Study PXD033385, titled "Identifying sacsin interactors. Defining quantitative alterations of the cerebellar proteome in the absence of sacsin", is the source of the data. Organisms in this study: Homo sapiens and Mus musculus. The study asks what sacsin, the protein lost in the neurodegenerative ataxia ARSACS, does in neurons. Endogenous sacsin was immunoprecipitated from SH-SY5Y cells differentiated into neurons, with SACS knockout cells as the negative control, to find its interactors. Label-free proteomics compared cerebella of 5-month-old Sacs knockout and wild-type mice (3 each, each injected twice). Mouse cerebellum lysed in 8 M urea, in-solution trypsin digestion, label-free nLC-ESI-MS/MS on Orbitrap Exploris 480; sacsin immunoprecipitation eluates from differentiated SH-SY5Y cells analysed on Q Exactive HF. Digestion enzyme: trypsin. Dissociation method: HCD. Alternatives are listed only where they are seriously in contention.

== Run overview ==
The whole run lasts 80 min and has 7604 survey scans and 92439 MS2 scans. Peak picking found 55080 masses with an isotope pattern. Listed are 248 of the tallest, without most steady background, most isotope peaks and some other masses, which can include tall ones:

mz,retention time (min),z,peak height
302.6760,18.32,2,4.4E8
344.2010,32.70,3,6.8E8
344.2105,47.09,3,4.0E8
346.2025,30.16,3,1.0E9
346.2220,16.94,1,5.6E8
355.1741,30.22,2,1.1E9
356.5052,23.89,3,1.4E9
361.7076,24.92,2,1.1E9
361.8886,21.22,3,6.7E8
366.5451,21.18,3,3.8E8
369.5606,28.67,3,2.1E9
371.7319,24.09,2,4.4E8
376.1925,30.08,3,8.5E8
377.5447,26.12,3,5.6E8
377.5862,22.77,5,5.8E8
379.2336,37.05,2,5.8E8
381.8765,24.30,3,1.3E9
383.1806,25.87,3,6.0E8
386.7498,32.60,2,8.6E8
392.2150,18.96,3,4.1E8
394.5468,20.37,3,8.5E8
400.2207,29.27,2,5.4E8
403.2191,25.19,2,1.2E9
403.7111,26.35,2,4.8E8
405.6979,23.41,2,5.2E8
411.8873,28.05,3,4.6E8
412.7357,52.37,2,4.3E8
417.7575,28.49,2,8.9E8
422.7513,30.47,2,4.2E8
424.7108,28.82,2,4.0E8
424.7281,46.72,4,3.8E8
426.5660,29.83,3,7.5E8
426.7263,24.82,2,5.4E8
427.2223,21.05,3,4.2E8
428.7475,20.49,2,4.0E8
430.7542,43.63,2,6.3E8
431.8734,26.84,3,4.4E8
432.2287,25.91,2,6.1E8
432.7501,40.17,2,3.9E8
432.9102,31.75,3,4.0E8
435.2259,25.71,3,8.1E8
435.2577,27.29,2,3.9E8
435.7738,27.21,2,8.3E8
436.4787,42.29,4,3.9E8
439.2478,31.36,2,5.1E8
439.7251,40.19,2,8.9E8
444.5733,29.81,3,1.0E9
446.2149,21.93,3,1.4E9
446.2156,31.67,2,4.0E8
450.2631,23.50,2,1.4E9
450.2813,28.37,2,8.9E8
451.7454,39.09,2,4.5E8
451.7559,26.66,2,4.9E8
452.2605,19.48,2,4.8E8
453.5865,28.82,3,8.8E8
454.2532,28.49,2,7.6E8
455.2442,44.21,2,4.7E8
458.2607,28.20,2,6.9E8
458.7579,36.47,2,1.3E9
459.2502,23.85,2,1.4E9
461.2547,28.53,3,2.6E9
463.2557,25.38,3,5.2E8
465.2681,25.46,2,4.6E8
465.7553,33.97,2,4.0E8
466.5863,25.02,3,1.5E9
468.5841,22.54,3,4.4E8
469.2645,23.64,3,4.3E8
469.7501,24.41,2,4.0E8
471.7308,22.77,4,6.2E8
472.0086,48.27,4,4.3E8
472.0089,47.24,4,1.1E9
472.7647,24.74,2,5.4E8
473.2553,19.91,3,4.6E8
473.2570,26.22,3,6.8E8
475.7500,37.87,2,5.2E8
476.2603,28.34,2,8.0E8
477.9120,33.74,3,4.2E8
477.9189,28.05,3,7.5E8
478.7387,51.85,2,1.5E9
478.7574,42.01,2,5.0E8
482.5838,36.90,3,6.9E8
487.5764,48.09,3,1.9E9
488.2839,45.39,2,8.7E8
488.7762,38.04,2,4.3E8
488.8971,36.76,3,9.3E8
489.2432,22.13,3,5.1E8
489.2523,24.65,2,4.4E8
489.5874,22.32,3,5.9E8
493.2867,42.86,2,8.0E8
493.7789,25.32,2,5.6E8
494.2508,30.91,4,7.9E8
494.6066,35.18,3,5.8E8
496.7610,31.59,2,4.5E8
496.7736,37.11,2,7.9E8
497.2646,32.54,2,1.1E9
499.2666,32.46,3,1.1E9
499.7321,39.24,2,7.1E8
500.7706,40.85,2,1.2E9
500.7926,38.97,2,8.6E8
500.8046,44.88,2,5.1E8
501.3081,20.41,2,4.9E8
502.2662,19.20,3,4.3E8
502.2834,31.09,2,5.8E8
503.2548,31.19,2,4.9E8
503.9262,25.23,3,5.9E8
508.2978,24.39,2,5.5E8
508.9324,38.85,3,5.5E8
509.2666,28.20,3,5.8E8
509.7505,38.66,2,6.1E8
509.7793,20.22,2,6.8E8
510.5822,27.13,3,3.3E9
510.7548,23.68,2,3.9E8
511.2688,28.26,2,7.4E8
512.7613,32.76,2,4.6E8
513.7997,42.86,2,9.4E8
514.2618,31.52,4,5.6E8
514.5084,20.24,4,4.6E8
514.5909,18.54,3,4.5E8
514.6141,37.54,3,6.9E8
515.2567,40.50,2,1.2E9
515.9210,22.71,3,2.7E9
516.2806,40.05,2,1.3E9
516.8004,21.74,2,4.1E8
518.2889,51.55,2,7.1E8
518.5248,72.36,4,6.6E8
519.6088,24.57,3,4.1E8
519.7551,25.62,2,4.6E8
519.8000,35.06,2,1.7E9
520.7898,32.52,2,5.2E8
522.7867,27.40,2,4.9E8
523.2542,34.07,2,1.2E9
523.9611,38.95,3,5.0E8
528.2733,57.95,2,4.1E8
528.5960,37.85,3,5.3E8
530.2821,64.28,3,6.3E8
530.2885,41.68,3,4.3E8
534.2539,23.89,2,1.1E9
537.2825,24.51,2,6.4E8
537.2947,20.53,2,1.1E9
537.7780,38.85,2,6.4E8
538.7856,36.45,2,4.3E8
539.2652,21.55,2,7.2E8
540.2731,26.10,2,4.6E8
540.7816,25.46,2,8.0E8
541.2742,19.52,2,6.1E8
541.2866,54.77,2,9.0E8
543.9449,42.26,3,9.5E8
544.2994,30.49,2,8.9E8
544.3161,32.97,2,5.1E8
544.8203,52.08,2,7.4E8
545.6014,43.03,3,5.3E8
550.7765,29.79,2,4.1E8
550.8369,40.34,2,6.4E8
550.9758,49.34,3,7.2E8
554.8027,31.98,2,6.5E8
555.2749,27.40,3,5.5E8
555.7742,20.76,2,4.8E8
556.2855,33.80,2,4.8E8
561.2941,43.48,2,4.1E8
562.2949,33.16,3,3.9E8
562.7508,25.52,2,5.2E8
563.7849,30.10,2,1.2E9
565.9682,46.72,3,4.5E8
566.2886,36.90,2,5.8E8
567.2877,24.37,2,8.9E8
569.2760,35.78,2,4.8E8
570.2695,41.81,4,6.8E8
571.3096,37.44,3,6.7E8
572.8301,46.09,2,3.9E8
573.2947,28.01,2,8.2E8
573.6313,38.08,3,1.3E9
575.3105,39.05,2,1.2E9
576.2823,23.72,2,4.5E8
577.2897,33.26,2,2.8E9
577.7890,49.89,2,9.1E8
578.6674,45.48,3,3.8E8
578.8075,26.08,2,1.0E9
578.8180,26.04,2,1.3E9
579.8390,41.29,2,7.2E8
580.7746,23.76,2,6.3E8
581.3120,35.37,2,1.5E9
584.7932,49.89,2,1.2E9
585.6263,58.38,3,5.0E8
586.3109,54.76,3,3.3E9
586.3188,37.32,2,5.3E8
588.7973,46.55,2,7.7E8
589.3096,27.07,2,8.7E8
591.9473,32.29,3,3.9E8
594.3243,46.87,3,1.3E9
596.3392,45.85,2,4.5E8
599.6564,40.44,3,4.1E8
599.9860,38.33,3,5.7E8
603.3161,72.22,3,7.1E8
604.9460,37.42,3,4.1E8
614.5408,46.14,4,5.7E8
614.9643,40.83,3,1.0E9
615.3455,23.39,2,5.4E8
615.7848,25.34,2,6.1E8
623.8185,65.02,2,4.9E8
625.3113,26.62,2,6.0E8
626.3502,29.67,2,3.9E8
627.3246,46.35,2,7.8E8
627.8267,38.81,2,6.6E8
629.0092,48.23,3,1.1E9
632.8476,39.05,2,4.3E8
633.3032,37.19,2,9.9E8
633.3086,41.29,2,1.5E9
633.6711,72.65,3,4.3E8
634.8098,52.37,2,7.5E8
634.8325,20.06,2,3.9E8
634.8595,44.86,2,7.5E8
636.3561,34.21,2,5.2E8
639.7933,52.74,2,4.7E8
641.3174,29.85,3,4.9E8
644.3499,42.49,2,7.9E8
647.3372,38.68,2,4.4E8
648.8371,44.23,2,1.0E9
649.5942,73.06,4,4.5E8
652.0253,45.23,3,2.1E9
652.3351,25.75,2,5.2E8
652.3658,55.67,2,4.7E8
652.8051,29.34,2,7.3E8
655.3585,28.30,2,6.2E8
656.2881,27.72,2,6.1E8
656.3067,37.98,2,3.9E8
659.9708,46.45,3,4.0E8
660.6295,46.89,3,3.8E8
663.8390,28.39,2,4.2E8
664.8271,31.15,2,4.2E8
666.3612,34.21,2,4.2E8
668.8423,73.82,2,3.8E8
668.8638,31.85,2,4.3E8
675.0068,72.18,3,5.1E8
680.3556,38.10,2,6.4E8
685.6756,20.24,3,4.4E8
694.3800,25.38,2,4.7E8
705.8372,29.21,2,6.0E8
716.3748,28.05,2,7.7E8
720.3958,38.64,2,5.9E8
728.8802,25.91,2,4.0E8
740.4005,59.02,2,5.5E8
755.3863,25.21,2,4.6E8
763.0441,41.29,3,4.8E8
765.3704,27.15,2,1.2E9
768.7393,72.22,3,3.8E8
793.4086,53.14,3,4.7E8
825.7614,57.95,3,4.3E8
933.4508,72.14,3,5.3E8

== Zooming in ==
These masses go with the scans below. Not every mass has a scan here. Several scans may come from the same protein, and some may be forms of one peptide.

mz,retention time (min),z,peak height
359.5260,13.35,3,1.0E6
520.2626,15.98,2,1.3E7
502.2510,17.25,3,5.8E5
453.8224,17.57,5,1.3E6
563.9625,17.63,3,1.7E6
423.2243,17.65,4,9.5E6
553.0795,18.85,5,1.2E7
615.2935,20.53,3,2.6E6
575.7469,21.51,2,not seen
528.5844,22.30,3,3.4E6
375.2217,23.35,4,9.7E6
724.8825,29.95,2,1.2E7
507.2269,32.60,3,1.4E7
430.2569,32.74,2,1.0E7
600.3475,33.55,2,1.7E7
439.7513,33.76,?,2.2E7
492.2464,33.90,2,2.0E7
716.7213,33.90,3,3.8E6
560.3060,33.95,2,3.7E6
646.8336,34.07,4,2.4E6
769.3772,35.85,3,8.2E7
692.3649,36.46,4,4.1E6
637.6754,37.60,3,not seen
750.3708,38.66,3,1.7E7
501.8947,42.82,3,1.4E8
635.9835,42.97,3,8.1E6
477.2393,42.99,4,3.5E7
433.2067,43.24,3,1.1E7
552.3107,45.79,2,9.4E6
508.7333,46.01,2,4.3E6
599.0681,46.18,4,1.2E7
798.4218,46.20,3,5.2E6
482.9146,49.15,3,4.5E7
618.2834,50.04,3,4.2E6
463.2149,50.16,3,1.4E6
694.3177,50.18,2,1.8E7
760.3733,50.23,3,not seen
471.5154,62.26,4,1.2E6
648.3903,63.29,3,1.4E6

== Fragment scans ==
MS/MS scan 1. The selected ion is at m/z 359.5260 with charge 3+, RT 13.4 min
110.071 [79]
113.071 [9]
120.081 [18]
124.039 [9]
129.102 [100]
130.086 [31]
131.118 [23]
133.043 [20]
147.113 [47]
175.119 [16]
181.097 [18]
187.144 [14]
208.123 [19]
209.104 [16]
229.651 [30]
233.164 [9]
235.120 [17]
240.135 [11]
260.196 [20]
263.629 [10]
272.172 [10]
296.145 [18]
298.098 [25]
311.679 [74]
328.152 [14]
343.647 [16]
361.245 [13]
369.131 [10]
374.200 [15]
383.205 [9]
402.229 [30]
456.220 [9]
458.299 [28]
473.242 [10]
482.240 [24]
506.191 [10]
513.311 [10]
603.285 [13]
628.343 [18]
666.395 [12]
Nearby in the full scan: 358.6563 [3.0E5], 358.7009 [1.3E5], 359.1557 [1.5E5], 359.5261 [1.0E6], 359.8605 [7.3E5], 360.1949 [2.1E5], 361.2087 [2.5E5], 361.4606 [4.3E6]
Peaks accounted for:
y1 147.113
y2 260.196
y3 361.245
y4 458.299
y4^2 229.651
y6 666.395
y7^2 402.229
y8^2 482.240
y1-H2O 129.102
y1-NH3 130.086
y8-H2O^2 473.242
internal C(+57.02)HA 369.131
internal C(+57.02)HAH 506.191
H immonium 110.071
C(cam) immonium 133.043
Putative IDs: {"LC(+57.02)HAHPTLK": "very high"}

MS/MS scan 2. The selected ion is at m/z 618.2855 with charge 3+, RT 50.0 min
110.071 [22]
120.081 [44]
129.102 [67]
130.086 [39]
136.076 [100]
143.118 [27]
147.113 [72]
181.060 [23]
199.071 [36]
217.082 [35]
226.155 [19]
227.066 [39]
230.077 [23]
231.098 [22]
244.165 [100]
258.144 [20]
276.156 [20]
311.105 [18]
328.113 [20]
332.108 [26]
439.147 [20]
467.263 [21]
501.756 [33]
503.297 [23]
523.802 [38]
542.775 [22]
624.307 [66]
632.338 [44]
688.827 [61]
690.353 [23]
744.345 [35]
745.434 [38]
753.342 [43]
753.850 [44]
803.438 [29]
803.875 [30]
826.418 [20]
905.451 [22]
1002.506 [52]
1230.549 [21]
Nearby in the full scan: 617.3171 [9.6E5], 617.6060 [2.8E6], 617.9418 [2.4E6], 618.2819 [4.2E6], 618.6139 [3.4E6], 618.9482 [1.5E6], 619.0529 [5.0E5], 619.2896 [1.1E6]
Peaks accounted for:
y4 503.297
y5 632.338
y7 905.451
y8 1002.506
y8^2 501.756
b2 217.082
b3 332.108
b2-H2O 199.071
Y immonium 136.076
Putative IDs: {"TDDYLDQPC(+57.02)LETINR": "very high"}

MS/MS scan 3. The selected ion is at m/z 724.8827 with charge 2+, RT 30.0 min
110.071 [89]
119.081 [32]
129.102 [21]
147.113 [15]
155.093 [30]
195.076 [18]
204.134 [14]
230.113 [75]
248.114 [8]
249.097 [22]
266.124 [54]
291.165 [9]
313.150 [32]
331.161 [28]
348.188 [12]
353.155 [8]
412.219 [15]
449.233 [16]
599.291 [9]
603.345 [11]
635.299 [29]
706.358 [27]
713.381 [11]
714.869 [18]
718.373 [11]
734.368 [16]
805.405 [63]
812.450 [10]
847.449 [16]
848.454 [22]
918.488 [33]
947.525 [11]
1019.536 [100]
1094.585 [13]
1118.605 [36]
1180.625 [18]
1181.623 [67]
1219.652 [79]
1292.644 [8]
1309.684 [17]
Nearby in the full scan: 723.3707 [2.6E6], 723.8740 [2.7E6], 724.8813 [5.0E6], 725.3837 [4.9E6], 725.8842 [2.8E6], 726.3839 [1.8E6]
Peaks accounted for:
y1 147.113
y6 603.345
y7 718.373
y8 805.405
y9 918.488
y10 1019.536
y11 1118.605
y12 1219.652
b2 230.113
b3 331.161
y1-H2O 129.102
b3-H2O 313.150
b4-H2O 412.219
b7-H2O 713.381
Putative IDs: {"TQTVTISDTANAVK": "very high"}

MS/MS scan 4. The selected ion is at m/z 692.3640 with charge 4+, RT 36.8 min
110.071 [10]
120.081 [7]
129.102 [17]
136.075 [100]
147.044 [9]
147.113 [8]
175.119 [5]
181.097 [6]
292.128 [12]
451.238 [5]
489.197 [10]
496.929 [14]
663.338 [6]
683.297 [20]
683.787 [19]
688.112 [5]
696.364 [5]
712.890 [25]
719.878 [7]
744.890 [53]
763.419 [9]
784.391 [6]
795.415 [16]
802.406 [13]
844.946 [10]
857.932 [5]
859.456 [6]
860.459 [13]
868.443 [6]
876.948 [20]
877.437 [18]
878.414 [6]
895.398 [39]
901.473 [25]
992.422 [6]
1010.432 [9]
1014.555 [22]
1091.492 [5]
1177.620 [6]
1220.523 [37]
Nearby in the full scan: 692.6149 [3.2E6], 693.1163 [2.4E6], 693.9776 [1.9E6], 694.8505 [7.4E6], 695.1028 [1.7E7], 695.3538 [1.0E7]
Peaks accounted for:
y1 175.119
y12^2 696.364
y13^2 744.890
y13^3 496.929
y14^2 795.415
y15^2 876.948
b7 802.406
b8 901.473
b8^2 451.238
b9 1014.555
b10 1177.620
y13-CH4SO^2 712.890
y14-CH4SO^2 763.419
y15-CH4SO^2 844.946
b7-H2O 784.391
precursor-NH3^4 688.112
H immonium 110.071
Y immonium 136.075
Putative IDs: {"STSQRIEVLYTPTAM(+15.99)IRPEPAHPR": "high"}

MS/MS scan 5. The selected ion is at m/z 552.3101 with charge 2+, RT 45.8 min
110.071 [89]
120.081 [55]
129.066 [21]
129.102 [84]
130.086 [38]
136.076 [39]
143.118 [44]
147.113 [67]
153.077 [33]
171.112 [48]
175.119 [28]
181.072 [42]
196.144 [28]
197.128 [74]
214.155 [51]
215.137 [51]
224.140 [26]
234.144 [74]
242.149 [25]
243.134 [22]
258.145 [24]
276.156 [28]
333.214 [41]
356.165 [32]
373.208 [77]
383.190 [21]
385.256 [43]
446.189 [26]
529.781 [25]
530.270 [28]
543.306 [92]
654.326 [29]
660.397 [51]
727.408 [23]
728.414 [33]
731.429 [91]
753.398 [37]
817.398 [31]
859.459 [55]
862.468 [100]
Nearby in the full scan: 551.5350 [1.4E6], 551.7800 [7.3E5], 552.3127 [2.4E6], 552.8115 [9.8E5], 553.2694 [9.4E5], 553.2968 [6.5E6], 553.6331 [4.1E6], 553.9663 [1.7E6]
Peaks accounted for:
y1 147.113
y2 234.144
y3 333.214
y6 660.397
y7 731.429
y8 862.468
b2 242.149
y1-H2O 129.102
y1-NH3 130.086
b2-H2O 224.140
b3-NH3 356.165
b6-H2O 654.326
b7-H2O 753.398
a2 214.155
precursor-H2O^2 543.306
Putative IDs: {"QLMADLVVSK": "very high"}

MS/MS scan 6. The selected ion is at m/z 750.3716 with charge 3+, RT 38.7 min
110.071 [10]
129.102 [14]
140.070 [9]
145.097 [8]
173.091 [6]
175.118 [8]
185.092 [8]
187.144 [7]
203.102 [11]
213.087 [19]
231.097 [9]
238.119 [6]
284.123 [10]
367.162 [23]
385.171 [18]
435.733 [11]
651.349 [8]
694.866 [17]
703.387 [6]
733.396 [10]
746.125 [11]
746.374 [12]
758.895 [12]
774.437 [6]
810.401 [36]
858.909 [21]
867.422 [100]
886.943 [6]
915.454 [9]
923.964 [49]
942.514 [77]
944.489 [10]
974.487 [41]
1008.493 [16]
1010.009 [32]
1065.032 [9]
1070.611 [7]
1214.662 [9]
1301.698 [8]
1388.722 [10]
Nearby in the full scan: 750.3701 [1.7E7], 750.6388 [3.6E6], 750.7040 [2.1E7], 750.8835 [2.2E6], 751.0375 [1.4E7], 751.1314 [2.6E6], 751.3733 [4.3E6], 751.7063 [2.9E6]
Peaks accounted for:
y1 175.118
y5 703.387
y8 942.514
y9 1070.611
y11 1214.662
y12 1301.698
y12^2 651.349
y13 1388.722
y13^2 694.866
y14^2 758.895
y15^2 810.401
y16^2 867.422
y17^2 923.964
y18^2 974.487
y19^2 1010.009
b2 231.097
y16-NH3^2 858.909
y17-NH3^2 915.454
b2-H2O 213.087
b3-H2O 284.123
b4-H2O 385.171
a2 203.102
internal TA-CO 145.097
internal TA 173.091
Putative IDs: {"ETATLNCQSSGSKPAAQLTWR": "very high"}

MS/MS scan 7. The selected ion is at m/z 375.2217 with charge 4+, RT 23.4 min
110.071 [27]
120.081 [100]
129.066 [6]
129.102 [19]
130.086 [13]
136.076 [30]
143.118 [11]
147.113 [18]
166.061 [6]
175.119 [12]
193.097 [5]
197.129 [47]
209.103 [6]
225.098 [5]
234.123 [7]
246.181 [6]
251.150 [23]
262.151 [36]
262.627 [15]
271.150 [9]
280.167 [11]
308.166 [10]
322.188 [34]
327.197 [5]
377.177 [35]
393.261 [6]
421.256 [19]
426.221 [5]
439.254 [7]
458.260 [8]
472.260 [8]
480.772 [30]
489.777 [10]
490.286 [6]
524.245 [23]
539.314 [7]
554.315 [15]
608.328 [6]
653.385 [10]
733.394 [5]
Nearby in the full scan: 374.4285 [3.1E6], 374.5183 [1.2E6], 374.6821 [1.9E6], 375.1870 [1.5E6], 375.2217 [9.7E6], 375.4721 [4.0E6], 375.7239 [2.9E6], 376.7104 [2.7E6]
Peaks accounted for:
y1 147.113
y4 554.315
y5 653.385
y5^2 327.197
y8^2 489.777
y9^2 539.314
b2 251.150
b3 322.188
b4 421.256
y1-H2O 129.102
y1-NH3 130.086
y8-H2O^2 480.772
a4 393.261
H immonium 110.071
Putative IDs: {"LHAVVET(-18.01)LVNHRK": "moderate", "LHAVVE(-18.01)TLVNHRK": "very low"}

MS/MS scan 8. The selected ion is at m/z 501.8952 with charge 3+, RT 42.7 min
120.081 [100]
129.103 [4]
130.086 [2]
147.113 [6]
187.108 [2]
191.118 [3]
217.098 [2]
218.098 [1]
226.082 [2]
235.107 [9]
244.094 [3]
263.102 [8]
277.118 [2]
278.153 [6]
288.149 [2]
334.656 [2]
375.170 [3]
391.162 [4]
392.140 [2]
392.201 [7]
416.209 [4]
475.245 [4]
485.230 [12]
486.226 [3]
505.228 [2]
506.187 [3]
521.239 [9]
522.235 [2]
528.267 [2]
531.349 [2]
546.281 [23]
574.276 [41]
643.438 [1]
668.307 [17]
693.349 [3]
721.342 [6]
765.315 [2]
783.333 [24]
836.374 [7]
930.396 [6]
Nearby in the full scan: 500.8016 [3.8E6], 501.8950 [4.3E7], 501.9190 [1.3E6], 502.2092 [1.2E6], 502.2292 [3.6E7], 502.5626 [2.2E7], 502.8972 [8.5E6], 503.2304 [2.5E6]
Peaks accounted for:
y1 147.113
y2 278.153
y3 392.201
y4 521.239
y5 668.307
y5^2 334.656
y6 783.333
y7 930.396
b2 288.149
b4 416.209
b6 574.276
b7 721.342
b8 836.374
y1-H2O 129.103
y1-NH3 130.086
y3-NH3 375.170
b5-H2O 485.230
a6 546.281
a7 693.349
internal EN-H2O 226.082
internal FD-CO 235.107
internal EN 244.094
internal FD 263.102
internal FE 277.118
internal FEN 391.162
internal DFEN 506.187
F immonium 120.081
Putative IDs: {"RMAGSAFDFENMK": "very high"}

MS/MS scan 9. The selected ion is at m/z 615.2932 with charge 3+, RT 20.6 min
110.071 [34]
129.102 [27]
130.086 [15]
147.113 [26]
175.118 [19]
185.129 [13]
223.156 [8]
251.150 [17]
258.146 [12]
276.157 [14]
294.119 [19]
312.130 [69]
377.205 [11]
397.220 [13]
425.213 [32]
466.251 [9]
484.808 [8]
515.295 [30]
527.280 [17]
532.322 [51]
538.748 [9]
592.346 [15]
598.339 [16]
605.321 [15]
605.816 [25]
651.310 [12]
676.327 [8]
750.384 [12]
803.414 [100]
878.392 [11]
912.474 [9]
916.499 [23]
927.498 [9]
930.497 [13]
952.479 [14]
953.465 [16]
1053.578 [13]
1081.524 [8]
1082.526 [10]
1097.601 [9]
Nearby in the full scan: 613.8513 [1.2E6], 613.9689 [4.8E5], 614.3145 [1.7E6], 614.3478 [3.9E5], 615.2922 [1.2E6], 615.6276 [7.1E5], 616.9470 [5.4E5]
Peaks accounted for:
y1 147.113
y6 676.327
y8 878.392
y10^2 538.748
y1-H2O 129.102
y1-NH3 130.086
y2-NH3 258.146
b6-H2O 651.310
b7-H2O 750.384
H immonium 110.071
Putative IDs: {"THTEVTVPTSN(+0.98)GDQTQK": "low", "THTEVTVPTSNGDQTQ(+0.98)K": "very low"}

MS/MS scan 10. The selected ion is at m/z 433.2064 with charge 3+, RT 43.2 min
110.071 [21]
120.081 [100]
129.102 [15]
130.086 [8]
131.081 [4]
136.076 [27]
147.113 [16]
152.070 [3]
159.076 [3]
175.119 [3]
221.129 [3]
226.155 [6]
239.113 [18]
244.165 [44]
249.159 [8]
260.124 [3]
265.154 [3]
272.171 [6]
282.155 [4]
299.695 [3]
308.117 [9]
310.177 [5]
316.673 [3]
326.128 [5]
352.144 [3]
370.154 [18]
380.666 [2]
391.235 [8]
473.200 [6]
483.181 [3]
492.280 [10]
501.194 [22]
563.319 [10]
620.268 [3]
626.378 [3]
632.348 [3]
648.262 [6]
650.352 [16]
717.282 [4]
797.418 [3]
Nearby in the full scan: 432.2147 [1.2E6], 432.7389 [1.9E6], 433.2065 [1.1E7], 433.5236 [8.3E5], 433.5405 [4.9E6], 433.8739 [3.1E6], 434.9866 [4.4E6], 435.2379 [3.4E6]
Peaks accounted for:
y1 147.113
y2 244.165
y3 391.235
y4 492.280
y5 563.319
y6 650.352
y7 797.418
b2 239.113
b3 370.154
b4 501.194
b5 648.262
y1-H2O 129.102
y1-NH3 130.086
y2-H2O 226.155
y6-H2O^2 316.673
b3-H2O 352.144
b4-H2O 483.181
b6-H2O 717.282
a4 473.200
a5 620.268
internal SA-CO 131.081
internal SA 159.076
internal SAT 260.124
H immonium 110.071
F immonium 120.081
Putative IDs: {"HTMMFSATFPK": "very high"}

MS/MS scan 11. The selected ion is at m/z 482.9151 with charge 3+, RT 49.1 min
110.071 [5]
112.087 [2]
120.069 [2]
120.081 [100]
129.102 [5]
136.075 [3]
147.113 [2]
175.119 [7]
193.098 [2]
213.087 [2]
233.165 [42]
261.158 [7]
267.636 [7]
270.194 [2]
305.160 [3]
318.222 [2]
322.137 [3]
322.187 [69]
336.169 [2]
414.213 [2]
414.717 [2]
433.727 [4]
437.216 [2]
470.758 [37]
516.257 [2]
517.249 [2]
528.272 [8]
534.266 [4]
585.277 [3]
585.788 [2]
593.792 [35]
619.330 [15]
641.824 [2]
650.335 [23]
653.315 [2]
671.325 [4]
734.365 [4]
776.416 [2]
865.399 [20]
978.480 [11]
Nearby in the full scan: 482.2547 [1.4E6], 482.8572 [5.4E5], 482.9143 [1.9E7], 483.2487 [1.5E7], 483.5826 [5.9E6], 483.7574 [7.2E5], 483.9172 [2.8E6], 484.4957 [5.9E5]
Peaks accounted for:
y1 175.119
y2 322.187
y3 437.216
y4 534.266
y4^2 267.636
y5 671.325
y5^2 336.169
y6^2 414.213
y7^2 470.758
y8^2 528.272
y9^2 593.792
y10^2 650.335
b2 261.158
b6 776.416
y2-NH3 305.160
y4-H2O 516.257
y5-H2O 653.315
y9-NH3^2 585.277
y10-NH3^2 641.824
a2 233.165
internal PD 213.087
internal LR 270.194
H immonium 110.071
R-NH3 immonium 112.087
F immonium 120.081
Putative IDs: {"FLMDLRHPDFR": "very high"}

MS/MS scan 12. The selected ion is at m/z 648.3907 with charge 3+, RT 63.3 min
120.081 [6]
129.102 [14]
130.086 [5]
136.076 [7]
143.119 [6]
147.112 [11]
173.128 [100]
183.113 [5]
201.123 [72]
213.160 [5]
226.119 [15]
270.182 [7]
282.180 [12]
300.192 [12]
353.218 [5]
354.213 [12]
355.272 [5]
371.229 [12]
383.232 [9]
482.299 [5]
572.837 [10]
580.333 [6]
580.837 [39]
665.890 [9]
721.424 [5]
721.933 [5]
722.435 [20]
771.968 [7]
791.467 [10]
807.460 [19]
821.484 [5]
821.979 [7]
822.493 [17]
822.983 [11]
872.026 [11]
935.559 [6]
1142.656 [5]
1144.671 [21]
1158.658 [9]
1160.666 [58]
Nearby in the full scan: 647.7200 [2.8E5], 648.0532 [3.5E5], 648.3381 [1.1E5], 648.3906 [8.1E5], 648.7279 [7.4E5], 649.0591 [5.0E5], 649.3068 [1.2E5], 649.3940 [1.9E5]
Peaks accounted for:
y1 147.112
y7 807.460
y8 935.559
y10 1160.666
y10^2 580.837
y12^2 665.890
y13^2 722.435
y14^2 771.968
y15^2 822.493
y16^2 872.026
b2 201.123
b3 300.192
y1-H2O 129.102
y1-NH3 130.086
y10-H2O 1142.656
b2-H2O 183.113
b3-H2O 282.180
b4-H2O 383.232
b5-H2O 482.299
a2 173.128
internal LV 213.160
internal PQ 226.119
internal VLG 270.182
internal PQK 354.213
internal TVLG 371.229
Y immonium 136.076
Putative IDs: {"SLVTVLGIPQKP(+15.99)IITGYK": "moderate"}

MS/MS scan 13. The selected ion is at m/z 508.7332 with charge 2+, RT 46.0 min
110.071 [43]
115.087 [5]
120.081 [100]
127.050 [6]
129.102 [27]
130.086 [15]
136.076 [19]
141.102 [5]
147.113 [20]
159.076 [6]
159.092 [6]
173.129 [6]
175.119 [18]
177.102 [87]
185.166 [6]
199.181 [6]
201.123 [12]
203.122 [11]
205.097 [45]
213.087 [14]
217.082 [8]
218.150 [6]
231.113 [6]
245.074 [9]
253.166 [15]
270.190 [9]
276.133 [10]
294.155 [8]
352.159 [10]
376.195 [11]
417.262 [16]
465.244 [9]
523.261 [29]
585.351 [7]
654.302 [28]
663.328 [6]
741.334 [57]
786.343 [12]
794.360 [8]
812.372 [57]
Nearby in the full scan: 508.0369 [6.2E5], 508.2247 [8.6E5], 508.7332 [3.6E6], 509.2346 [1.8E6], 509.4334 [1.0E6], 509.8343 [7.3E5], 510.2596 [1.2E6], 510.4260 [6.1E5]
Peaks accounted for:
y1 175.119
y3 376.195
y4 523.261
y5 654.302
y6 741.334
y7 812.372
b2 205.097
b3 276.133
y7-H2O 794.360
a2 177.102
internal AS 159.076
F immonium 120.081
Putative IDs: {"GFASMFSNR": "very high"}

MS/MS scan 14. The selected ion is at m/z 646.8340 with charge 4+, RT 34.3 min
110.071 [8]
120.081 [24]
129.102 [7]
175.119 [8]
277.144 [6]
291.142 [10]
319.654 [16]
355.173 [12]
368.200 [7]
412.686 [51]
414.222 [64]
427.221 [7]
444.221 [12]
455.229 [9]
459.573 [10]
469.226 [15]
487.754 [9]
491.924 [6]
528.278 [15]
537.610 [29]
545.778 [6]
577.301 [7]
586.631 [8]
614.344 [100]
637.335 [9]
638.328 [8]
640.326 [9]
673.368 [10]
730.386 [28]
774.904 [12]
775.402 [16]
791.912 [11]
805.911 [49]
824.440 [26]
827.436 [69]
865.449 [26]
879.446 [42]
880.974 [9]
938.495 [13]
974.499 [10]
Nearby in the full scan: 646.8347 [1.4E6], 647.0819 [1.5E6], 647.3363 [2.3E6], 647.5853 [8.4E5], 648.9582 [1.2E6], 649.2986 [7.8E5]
Peaks accounted for:
y1 175.119
y7 673.368
y8 730.386
y9 827.436
y9^2 414.222
y10 974.499
y10^2 487.754
y15^2 774.904
y16^2 824.440
y17^2 880.974
y18^2 938.495
b4 444.221
b5^2 291.142
b6^2 319.654
b7^2 355.173
b8^2 412.686
b9^2 469.226
b12^2 640.326
b12^3 427.221
b13^3 459.573
b14^3 491.924
b15^2 805.911
b15^3 537.610
b16^2 879.446
b16^3 586.631
H immonium 110.071
F immonium 120.081
y15^2 iso1 775.402
Putative IDs: {"ARTDHGADIVSRPPHFPGGPSLGSR": "very high"}

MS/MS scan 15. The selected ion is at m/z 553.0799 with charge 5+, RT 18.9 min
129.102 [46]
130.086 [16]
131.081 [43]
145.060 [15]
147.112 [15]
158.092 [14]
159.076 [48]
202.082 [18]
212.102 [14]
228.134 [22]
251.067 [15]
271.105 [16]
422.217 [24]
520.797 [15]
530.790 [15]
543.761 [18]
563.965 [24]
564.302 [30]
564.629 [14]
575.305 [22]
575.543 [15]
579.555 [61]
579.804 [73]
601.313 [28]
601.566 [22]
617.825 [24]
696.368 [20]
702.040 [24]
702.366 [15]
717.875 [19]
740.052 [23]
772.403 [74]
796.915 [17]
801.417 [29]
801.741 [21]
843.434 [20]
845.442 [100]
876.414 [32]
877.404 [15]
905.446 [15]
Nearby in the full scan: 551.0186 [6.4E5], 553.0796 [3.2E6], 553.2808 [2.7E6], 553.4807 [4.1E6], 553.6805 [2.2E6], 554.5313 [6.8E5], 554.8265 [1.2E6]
Peaks accounted for:
y9^2 530.790
y11^2 617.825
y13^2 717.875
y15^2 796.915
y16^2 845.442
y16^3 563.965
y20^3 702.040
y21^3 740.052
y22^3 772.403
y23^3 801.417
b2 159.076
y1-NH3 158.092
a2 131.081
internal SG 145.060
internal SGG 202.082
internal PN 212.102
internal VQ 228.134
y16^3 iso1 564.302
Putative IDs: {"ASGGSSPNQASKPSASLSSHNRPPVQGR": "high"}

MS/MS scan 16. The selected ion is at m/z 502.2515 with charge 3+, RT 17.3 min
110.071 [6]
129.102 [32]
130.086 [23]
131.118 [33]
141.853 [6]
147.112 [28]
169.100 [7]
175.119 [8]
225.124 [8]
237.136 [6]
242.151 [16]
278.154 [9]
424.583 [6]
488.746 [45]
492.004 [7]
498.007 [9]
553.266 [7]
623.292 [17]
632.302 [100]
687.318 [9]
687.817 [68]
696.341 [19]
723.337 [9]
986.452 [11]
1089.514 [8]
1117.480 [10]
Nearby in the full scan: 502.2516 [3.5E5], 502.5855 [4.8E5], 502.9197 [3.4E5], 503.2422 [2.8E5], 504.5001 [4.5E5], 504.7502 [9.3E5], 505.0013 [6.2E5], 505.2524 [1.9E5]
Peaks accounted for:
y1 147.112
y2 278.154
y7 723.337
y9^2 488.746
y10^2 553.266
y12^2 632.302
y13^2 696.341
b2 242.151
y1-H2O 129.102
y1-NH3 130.086
y12-H2O^2 623.292
y13-H2O^2 687.318
y13-NH3^2 687.817
b2-NH3 225.124
Putative IDs: {"LQGTEPRPSSSSMK": "very high"}

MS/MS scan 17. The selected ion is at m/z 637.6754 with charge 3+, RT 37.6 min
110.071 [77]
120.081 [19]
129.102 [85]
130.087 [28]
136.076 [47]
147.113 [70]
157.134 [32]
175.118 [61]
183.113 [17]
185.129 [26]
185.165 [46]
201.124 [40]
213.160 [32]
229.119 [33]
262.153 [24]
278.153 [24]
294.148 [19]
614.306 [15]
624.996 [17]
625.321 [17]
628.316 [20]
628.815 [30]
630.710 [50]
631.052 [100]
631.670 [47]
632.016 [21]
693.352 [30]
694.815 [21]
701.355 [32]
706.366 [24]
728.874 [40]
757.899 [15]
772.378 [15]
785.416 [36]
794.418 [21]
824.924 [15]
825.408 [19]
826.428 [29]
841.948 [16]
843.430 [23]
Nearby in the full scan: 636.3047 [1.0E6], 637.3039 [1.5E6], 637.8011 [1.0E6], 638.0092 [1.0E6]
Peaks accounted for:
y1 175.118
y2 262.153
y6 706.366
y7 843.430
y12^2 693.352
y13^2 728.874
y14^2 785.416
y15^2 841.948
b2 229.119
y7-H2O 825.408
a2 201.124
precursor-H2O^3 631.670
H immonium 110.071
Putative IDs: {"EVIIAKDEVAHTLTESR": "very high"}

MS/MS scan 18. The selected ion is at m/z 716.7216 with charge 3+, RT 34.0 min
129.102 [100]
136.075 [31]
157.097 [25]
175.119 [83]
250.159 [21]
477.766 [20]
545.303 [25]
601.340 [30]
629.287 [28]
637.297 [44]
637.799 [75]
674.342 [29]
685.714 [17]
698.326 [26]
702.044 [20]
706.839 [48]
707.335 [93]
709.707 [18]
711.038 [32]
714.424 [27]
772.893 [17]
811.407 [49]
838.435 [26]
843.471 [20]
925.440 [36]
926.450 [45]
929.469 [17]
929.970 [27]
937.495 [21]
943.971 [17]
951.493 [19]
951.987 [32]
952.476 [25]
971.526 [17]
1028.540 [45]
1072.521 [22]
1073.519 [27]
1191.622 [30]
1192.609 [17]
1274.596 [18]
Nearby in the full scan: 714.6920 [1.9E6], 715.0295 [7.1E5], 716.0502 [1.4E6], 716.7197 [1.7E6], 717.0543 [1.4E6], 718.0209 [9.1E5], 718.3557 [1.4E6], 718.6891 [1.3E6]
Peaks accounted for:
y1 175.119
y5 601.340
y6 714.424
y7 843.471
y9 971.526
y10 1028.540
y11 1191.622
y17^2 951.493
b4^2 250.159
b8^2 477.766
b14^2 772.893
b17^2 929.469
b7-NH3 838.435
b8-NH3 937.495
precursor-H2O^3 709.707
Y immonium 136.075
b17^2 iso1 929.970
y17^2 iso1 951.987
Putative IDs: {"SRVRPC(+57.02)VVYGGAEIGQQIR as its M+3 isotope": "very high"}

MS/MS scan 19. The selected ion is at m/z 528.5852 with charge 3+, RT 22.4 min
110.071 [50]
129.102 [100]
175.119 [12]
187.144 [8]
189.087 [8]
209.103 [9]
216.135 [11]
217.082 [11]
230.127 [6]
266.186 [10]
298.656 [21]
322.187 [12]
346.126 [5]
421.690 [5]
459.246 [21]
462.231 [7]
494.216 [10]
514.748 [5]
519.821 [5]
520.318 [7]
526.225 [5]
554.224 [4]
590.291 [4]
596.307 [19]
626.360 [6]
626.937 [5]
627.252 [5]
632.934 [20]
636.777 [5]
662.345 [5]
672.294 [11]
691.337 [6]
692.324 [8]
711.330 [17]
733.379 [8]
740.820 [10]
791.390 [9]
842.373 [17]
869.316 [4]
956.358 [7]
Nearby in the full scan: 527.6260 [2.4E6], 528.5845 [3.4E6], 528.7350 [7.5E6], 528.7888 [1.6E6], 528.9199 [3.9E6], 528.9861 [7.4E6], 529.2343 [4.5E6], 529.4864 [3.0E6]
Peaks accounted for:
y1 175.119
y4 462.231
y5 590.291
y6 691.337
b5 662.345
b6 733.379
Putative IDs: {"VRQFMAC(+57.02)TQASER": "high"}

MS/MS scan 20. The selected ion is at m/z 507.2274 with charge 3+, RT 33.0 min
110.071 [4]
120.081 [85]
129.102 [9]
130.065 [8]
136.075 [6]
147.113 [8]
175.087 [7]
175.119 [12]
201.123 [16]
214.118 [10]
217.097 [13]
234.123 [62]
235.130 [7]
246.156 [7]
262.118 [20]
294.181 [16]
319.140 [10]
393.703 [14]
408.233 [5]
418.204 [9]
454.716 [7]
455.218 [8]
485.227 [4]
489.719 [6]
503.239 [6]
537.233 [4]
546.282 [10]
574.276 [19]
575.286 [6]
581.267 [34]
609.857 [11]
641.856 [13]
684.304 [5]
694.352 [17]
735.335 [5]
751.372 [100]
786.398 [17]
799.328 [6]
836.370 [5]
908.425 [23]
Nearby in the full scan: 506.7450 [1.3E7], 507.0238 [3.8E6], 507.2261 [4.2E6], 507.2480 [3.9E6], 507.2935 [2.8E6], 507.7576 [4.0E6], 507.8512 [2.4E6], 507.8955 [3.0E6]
Against scan 8, this peptide measures about 16.00 Da heavier. Shared peaks include that scan's b6, b8 and y1. Shifted by that mass: scan 8's y4 to 537.233, y5 to 684.304, y6 to 799.328.
Peaks accounted for:
y1 147.113
y4 537.233
y5 684.304
y6 799.328
b5 503.239
b6 574.276
b8 836.370
y1-H2O 129.102
y6-CH4SO 735.335
b5-H2O 485.227
a6 546.282
F immonium 120.081
Putative IDs: {"RMAGSAFDFENM(+15.99)K": "very high"}
Probable co-eluting peptide: NFGLYNER (2+), giving y1 175.119, b2 262.118, b3 319.140, y3 418.204, y4 581.267, y5 694.352, y6 751.372

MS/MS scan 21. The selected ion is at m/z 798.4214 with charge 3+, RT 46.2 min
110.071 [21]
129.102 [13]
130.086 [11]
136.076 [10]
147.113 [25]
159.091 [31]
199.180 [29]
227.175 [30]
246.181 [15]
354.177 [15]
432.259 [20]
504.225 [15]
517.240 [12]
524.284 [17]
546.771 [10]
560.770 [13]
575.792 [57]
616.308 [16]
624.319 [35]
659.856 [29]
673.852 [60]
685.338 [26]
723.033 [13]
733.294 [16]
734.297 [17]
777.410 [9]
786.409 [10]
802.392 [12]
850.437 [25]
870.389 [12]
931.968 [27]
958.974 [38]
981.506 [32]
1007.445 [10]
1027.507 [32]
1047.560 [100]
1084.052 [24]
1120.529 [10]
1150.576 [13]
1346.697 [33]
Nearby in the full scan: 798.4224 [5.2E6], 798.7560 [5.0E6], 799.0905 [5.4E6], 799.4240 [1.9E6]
Peaks accounted for:
y1 147.113
y2 246.181
y3 432.259
y8 1047.560
y8^2 524.284
y16^2 958.974
y17^2 1027.507
y17^3 685.338
y18^2 1084.052
y18^3 723.033
b2 227.175
b10 1150.576
b10^2 575.792
b11^2 624.319
b12 1346.697
b12^2 673.852
b14^2 786.409
b15^2 850.437
b16^2 931.968
b17^2 981.506
y1-H2O 129.102
y1-NH3 130.086
b14-H2O^2 777.410
a2 199.180
internal PQQ 354.177
internal PQQY 517.240
internal PQQYV 616.308
internal PQQYVW 802.392
H immonium 110.071
Y immonium 136.076
W immonium 159.091
Putative IDs: {"LLLHC(+57.02)EGRGNPVPQQYVWVK": "very high"}

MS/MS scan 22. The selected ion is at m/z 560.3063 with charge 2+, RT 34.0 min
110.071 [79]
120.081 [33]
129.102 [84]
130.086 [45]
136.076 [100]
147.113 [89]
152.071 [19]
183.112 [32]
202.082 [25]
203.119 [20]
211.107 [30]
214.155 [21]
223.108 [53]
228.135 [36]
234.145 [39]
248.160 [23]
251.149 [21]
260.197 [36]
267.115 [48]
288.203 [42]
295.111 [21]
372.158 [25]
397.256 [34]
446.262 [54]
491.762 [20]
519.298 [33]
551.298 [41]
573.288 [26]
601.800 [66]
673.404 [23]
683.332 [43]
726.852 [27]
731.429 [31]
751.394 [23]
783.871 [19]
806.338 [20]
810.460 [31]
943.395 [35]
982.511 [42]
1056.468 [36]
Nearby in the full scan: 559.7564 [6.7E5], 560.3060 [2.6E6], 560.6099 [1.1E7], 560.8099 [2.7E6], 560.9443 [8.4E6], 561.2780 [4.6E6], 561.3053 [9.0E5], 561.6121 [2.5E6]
Relative to scan 5, this peptide measures about 15.99 Da heavier. Shared peaks include scan 5's y1, y2 and y7.
Peaks accounted for:
y1 147.113
y2 234.145
y7 731.429
y1-H2O 129.102
y1-NH3 130.086
b3-NH3 372.158
a2 214.155
precursor-H2O^2 551.298
Putative IDs: {"QLM(+15.99)ADLVVSK": "high"}
Probable co-eluting peptide: INSYGYGDHYIHIK (3+), giving b2 228.135, y2 260.197, y3 397.256, y5 673.404, y6 810.460, y8 982.511

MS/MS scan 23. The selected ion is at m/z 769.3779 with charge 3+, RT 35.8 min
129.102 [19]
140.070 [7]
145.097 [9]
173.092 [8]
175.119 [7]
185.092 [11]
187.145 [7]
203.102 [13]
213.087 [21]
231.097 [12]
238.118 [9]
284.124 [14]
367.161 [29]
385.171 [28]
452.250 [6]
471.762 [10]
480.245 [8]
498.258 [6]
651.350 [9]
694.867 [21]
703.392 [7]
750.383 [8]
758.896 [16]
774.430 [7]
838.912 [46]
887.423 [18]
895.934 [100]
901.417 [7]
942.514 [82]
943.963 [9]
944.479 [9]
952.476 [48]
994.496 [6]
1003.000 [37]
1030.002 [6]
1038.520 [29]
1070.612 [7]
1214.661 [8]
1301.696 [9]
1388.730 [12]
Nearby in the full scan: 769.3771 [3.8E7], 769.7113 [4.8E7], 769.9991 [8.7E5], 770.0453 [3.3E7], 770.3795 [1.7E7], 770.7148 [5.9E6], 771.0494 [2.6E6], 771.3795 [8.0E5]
Against scan 6, the neutral mass is about 57.02 Da heavier. The peaks in common include that scan's y8, y9, y11, y12, y12^2, y13, y13^2 and y14^2. Shifted by that mass, divided by the ion's charge: that scan's y15^2 to 838.912, y16^2 to 895.934, y17^2 to 952.476, y18^2 to 1003.000, y19^2 to 1038.520.
Peaks accounted for:
y1 175.119
y5 703.392
y6 774.430
y8 942.514
y8^2 471.762
y9 1070.612
y11 1214.661
y12 1301.696
y12^2 651.350
y13 1388.730
y13^2 694.867
y14^2 758.896
y15^2 838.912
y16^2 895.934
y17^2 952.476
y18^2 1003.000
y19^2 1038.520
b2 231.097
y14-NH3^2 750.383
y16-NH3^2 887.423
y17-NH3^2 943.963
y19-NH3^2 1030.002
b2-H2O 213.087
b3-H2O 284.124
b4-H2O 385.171
b5-H2O 498.258
a2 203.102
internal TA-CO 145.097
internal TA 173.092
Putative IDs: {"ETATLNC(+57.02)QSSGSKPAAQLTWR": "very high"}

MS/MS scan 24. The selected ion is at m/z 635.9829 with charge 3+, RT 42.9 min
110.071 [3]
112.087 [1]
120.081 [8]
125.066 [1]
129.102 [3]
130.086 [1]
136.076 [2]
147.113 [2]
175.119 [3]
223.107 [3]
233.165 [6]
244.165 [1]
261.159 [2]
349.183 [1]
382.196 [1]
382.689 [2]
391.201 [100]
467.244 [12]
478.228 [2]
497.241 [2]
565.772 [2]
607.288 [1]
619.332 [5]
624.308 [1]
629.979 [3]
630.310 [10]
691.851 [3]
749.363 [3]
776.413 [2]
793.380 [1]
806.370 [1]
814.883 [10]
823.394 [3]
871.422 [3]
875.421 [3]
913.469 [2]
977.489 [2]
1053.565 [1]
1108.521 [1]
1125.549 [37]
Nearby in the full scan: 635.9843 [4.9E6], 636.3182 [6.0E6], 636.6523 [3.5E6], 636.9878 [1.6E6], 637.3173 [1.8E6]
Relative to scan 11, the neutral mass is about 459.20 Da heavier. The peaks in common include scan 11's b2, b6 and y1. Shifted by that mass, divided by the ion's charge: that scan's y4^2 to 497.241 (y8^2 here), y5^2 to 565.772 (y9^2 here), y9^2 to 823.394 (y13^2 here).
Peaks accounted for:
y1 175.119
y3 349.183
y4 478.228
y6^2 391.201
y8^2 497.241
y9^2 565.772
y13^2 823.394
b2 261.159
b6 776.413
b7 913.469
b9 1125.549
y6-H2O^2 382.196
y6-NH3^2 382.689
y11-NH3^2 691.851
y12-NH3^2 749.363
y13-NH3^2 814.883
y14-NH3^2 871.422
b9-NH3 1108.521
a2 233.165
precursor-H2O^3 629.979
precursor-NH3^3 630.310
H immonium 110.071
R-NH3 immonium 112.087
F immonium 120.081
Putative IDs: {"FLMDLRHPDFRESSR": "very high"}

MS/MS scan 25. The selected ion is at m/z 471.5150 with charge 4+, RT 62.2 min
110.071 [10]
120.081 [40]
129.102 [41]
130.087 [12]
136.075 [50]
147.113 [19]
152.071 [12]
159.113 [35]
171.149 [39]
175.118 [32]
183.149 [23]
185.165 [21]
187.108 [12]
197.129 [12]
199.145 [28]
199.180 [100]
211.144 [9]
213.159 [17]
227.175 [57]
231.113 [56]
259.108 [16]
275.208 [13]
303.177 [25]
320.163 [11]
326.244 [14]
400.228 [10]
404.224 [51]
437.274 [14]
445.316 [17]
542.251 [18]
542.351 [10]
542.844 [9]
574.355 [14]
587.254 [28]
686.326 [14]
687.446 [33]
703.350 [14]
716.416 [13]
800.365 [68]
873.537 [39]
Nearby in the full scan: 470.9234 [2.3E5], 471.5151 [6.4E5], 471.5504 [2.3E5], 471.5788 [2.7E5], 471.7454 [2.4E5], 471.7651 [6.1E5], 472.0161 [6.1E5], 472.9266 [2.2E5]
Peaks accounted for:
y1 147.113
y2 275.208
y4 445.316
y5 574.355
y6 687.446
y8 873.537
y8^2 437.274
y10^2 542.351
b2 259.108
b5 587.254
b6 686.326
b7 800.365
y1-H2O 129.102
y1-NH3 130.087
a2 231.113
F immonium 120.081
Putative IDs: {"(-18.01)-EFGDRVNPLSVLEAVKK": "low"}

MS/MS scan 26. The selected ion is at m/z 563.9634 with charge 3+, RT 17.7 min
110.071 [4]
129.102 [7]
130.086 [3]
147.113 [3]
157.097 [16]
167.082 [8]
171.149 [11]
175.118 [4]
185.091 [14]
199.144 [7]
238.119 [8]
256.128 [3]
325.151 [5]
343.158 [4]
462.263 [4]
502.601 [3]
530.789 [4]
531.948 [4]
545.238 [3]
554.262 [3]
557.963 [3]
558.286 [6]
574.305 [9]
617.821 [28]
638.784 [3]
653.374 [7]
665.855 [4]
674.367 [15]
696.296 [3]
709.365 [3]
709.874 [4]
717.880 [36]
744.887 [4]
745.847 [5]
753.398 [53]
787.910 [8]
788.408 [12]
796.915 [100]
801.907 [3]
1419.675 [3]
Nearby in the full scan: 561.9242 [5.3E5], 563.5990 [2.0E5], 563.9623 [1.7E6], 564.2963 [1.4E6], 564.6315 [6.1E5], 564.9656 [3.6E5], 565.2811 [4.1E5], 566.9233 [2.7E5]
Relative to scan 15, the neutral mass is about 1071.49 Da lighter. The peaks in common include that scan's y9^2, y11^2, y13^2 and y15^2.
Peaks accounted for:
y1 175.118
y6 653.374
y8^2 462.263
y9^2 530.789
y10^2 574.305
y11^2 617.821
y12^2 674.367
y13^2 717.880
y14^2 753.398
y14^3 502.601
y15^2 796.915
b2 185.091
b3 256.128
b4 343.158
y13-NH3^2 709.365
y14-NH3^2 744.887
y15-H2O^2 787.910
y15-NH3^2 788.408
b2-H2O 167.082
b3-H2O 238.119
b4-H2O 325.151
a2 157.097
precursor-H2O^3 557.963
precursor-NH3^3 558.286
H immonium 110.071
y13-NH3^2 iso1 709.874
Putative IDs: {"PSASLSSHNRPPVQGR": "very high"}

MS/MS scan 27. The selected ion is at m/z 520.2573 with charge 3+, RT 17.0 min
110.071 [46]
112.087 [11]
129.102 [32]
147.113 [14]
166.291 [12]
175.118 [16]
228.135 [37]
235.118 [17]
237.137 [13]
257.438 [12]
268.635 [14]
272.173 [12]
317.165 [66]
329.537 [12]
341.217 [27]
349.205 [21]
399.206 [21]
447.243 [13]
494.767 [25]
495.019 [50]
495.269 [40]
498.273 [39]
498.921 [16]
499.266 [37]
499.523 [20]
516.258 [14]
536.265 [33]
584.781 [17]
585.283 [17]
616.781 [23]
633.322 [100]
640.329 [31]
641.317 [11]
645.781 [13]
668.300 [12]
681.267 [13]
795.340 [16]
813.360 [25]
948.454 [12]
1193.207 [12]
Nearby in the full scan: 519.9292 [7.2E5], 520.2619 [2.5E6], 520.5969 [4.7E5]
Peaks accounted for:
y3 399.206
y4 536.265
y4^2 268.635
y5 633.322
y5^2 317.165
y8 948.454
y10^2 616.781
b2 228.135
b7 813.360
y10-CH4SO^2 584.781
b4-NH3 447.243
b7-H2O 795.340
precursor-CH4SO^3 498.921
internal PH 235.118
H immonium 110.071
R-NH3 immonium 112.087
y10-CH4SO^2 iso1 585.283
Putative IDs: {"LNVHM(+15.99)DSIPHHRS": "very high"}

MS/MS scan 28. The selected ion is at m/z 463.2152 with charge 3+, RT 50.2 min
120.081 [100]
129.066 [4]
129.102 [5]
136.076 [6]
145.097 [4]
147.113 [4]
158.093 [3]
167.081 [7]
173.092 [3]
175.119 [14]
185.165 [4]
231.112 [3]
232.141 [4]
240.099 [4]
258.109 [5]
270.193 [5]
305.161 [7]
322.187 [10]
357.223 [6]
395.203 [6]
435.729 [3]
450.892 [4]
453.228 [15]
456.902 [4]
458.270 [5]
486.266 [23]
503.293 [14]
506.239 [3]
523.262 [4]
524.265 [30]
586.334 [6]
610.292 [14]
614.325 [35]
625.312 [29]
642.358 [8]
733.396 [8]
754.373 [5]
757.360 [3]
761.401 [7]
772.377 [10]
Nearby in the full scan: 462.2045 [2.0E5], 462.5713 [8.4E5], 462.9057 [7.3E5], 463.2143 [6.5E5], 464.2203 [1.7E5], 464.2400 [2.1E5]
Peaks accounted for:
y1 175.119
y2 232.141
y3 395.203
y4 523.262
y5 610.292
y6 757.360
y7^2 435.729
y1-NH3 158.093
y4-NH3 506.239
F immonium 120.081
Y immonium 136.076
Putative IDs: {"EMEQLFSQYGR": "very high"}
Probable co-eluting peptide: RISEQFTAMFR (3+), giving b2 270.193, y2 322.187, b3 357.223, y3 453.228, b4 486.266, y4 524.265, b5 614.325, y5 625.312, y6 772.377

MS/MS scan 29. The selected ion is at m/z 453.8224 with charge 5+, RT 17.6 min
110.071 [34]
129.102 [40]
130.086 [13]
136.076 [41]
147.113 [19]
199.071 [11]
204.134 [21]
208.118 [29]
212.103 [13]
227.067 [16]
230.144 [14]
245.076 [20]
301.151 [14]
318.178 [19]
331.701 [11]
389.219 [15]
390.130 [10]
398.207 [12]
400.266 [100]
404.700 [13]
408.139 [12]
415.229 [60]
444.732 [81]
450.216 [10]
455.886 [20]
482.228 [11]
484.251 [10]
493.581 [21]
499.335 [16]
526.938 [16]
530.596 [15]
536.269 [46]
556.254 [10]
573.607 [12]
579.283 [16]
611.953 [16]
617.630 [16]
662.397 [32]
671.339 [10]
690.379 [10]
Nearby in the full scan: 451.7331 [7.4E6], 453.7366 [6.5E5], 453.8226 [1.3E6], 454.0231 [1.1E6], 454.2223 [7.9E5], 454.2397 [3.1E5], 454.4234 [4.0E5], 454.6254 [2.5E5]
Peaks accounted for:
y1 147.113
y2 204.134
y3 318.178
y4 415.229
y4^2 208.118
b3 301.151
b6 671.339
b7^2 404.700
b12^3 455.886
b13^3 493.581
b14^3 536.269
b15^3 579.283
b16^3 617.630
y1-H2O 129.102
y1-NH3 130.086
y4-NH3 398.207
precursor-H2O^5 450.216
internal PN 212.103
internal ED-H2O 227.067
internal ED 245.076
H immonium 110.071
Putative IDs: {"KGDQELHGDQTRIQEDPNGK": "very high"}

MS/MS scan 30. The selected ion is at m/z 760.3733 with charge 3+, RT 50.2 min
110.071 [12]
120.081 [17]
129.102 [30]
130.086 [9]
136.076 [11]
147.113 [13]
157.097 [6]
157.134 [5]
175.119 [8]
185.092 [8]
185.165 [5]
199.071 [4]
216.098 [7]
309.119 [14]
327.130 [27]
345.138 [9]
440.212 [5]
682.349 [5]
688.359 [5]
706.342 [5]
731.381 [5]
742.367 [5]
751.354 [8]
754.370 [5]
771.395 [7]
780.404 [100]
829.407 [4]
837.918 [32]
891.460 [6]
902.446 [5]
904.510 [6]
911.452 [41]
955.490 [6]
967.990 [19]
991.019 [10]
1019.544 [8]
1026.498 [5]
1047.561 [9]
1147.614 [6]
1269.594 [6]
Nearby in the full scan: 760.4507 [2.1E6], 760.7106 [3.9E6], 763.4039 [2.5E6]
Peaks accounted for:
y1 147.113
y8 904.510
y9 1019.544
y10 1147.614
y12^2 688.359
y14^2 780.404
y15^2 837.918
y16^2 911.452
y17^2 967.990
b3 345.138
y1-H2O 129.102
y1-NH3 130.086
y14-H2O^2 771.395
y15-NH3^2 829.407
y16-H2O^2 902.446
b2-H2O 199.071
b3-H2O 327.130
b4-H2O 440.212
precursor-H2O^3 754.370
internal PS-CO 157.097
internal PS 185.092
internal SQ 216.098
F immonium 120.081
Putative IDs: {"ESQLFDPSDLQDTSNRVTVK": "high"}

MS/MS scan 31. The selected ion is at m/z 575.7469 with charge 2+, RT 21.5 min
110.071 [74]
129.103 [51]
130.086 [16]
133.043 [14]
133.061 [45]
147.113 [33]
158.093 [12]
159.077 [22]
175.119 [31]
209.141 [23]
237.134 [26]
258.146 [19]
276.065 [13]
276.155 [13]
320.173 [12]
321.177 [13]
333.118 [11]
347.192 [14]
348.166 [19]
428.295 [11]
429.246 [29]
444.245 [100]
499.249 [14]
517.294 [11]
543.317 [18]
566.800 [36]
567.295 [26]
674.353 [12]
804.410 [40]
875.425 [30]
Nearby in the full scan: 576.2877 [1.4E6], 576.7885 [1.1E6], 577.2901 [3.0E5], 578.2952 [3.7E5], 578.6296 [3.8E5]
Peaks accounted for:
y1 147.113
y2 276.155
y3 347.192
y4 444.245
y5 543.317
y6 674.353
y8 875.425
b2 276.065
y1-H2O 129.103
y1-NH3 130.086
y2-H2O 258.146
C(cam) immonium 133.043
Putative IDs: {"DC(+57.02)SNMVPAEK": "very high"}

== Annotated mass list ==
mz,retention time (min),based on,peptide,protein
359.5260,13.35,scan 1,LC(+57.02)HAHPTLK,Acot11
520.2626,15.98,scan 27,LNVHM(+15.99)DSIPHHRS,Selenot
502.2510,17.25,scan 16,LQGTEPRPSSSSMK,Klc4
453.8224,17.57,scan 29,KGDQELHGDQTRIQEDPNGK,Cadm3
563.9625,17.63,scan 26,PSASLSSHNRPPVQGR,Syn3
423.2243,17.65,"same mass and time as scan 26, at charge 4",PSASLSSHNRPPVQGR,Syn3
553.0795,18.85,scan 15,ASGGSSPNQASKPSASLSSHNRPPVQGR,Syn3
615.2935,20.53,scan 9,THTEVTVPTSN(+0.98)GDQTQK (site uncertain),Epb41
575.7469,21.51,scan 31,DC(+57.02)SNMVPAEK,Acot11
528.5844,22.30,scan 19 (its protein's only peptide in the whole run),VRQFMAC(+57.02)TQASER,Dcun1d2 (rests on one peptide)
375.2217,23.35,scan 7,LHAVVET(-18.01)LVNHRK (site uncertain),Snx1
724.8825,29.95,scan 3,TQTVTISDTANAVK,Epb41
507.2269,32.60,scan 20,RMAGSAFDFENM(+15.99)K,Gdi1
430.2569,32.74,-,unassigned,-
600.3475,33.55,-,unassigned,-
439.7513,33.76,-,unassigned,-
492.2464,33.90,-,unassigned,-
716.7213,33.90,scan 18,SRVRPC(+57.02)VVYGGAEIGQQIR as its M+3 isotope,Ddx3x
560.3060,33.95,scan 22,QLM(+15.99)ADLVVSK,Syn3
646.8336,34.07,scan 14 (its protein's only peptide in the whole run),ARTDHGADIVSRPPHFPGGPSLGSR,Map4 (rests on one peptide)
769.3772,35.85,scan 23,ETATLNC(+57.02)QSSGSKPAAQLTWR,Cadm3
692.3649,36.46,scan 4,STSQRIEVLYTPTAM(+15.99)IRPEPAHPR,Cadm3
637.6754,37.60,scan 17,EVIIAKDEVAHTLTESR,Akt3
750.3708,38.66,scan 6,ETATLNCQSSGSKPAAQLTWR,Cadm3
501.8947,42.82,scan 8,RMAGSAFDFENMK,Gdi1
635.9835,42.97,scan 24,FLMDLRHPDFRESSR,Stxbp1
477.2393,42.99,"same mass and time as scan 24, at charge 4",FLMDLRHPDFRESSR,Stxbp1
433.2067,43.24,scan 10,HTMMFSATFPK,Ddx3x (or a close relative)
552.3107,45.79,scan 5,QLMADLVVSK,Syn3
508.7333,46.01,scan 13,GFASMFSNR,Acot11
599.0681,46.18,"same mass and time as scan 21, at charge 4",LLLHC(+57.02)EGRGNPVPQQYVWVK,Cadm3
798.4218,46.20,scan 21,LLLHC(+57.02)EGRGNPVPQQYVWVK,Cadm3
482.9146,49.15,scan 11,FLMDLRHPDFR,Stxbp1
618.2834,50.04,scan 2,TDDYLDQPC(+57.02)LETINR,Gdi1
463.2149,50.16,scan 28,EMEQLFSQYGR,Elavl3
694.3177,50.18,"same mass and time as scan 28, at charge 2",EMEQLFSQYGR,Elavl3
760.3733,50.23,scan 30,ESQLFDPSDLQDTSNRVTVK,Limch1
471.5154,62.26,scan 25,(-18.01)-EFGDRVNPLSVLEAVKK (uncertain),"Prxl2a, if the peptide is right"
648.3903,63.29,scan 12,SLVTVLGIPQKP(+15.99)IITGYK (uncertain),"Cadm3, if the peptide is right"

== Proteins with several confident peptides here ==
- Scans 1, 13 and 31: 3 peptides of Acyl-coenzyme A thioesterase 11 (Acot11, Q8VHQ9). These scans cover residues 12-20, 209-218 and 258-266 of its 594 residues.
- Scans 2, 8 and 20: 2 peptides of Rab GDP dissociation inhibitor alpha (Gdi1, P50396). These scans cover residues 194-208 and 423-435 of its 447 residues.
- Scans 3 and 9: 2 peptides of Protein 4.1 (Epb41, P48193). These scans cover residues 613-629 and 728-741 of its 858 residues.
- Scans 4, 6, 21, 23 and 29: 4 peptides of Cell adhesion molecule 3 (Cadm3, Q99N28). These scans cover residues 144-184, 220-243 and 248-267 of its 396 residues. Scan 12 may belong here too.
- Scans 5, 15, 22 and 26: 3 peptides of Synapsin-3 (Syn3, Q8JZP2). These scans cover residues 382-391 and 489-516 of its 579 residues.
- Scans 10 and 18: 2 peptides of ATP-dependent RNA helicase DDX3X (Ddx3x, Q62167). These scans cover residues 293-311 and 377-387 of its 662 residues. 1 of the peptides could also come from a close relative.
- Scans 11 and 24: 2 peptides of Isoform 2 of Syntaxin-binding protein 1 (Stxbp1, O08599-2). These scans cover residues 578-592 of its 603 residues.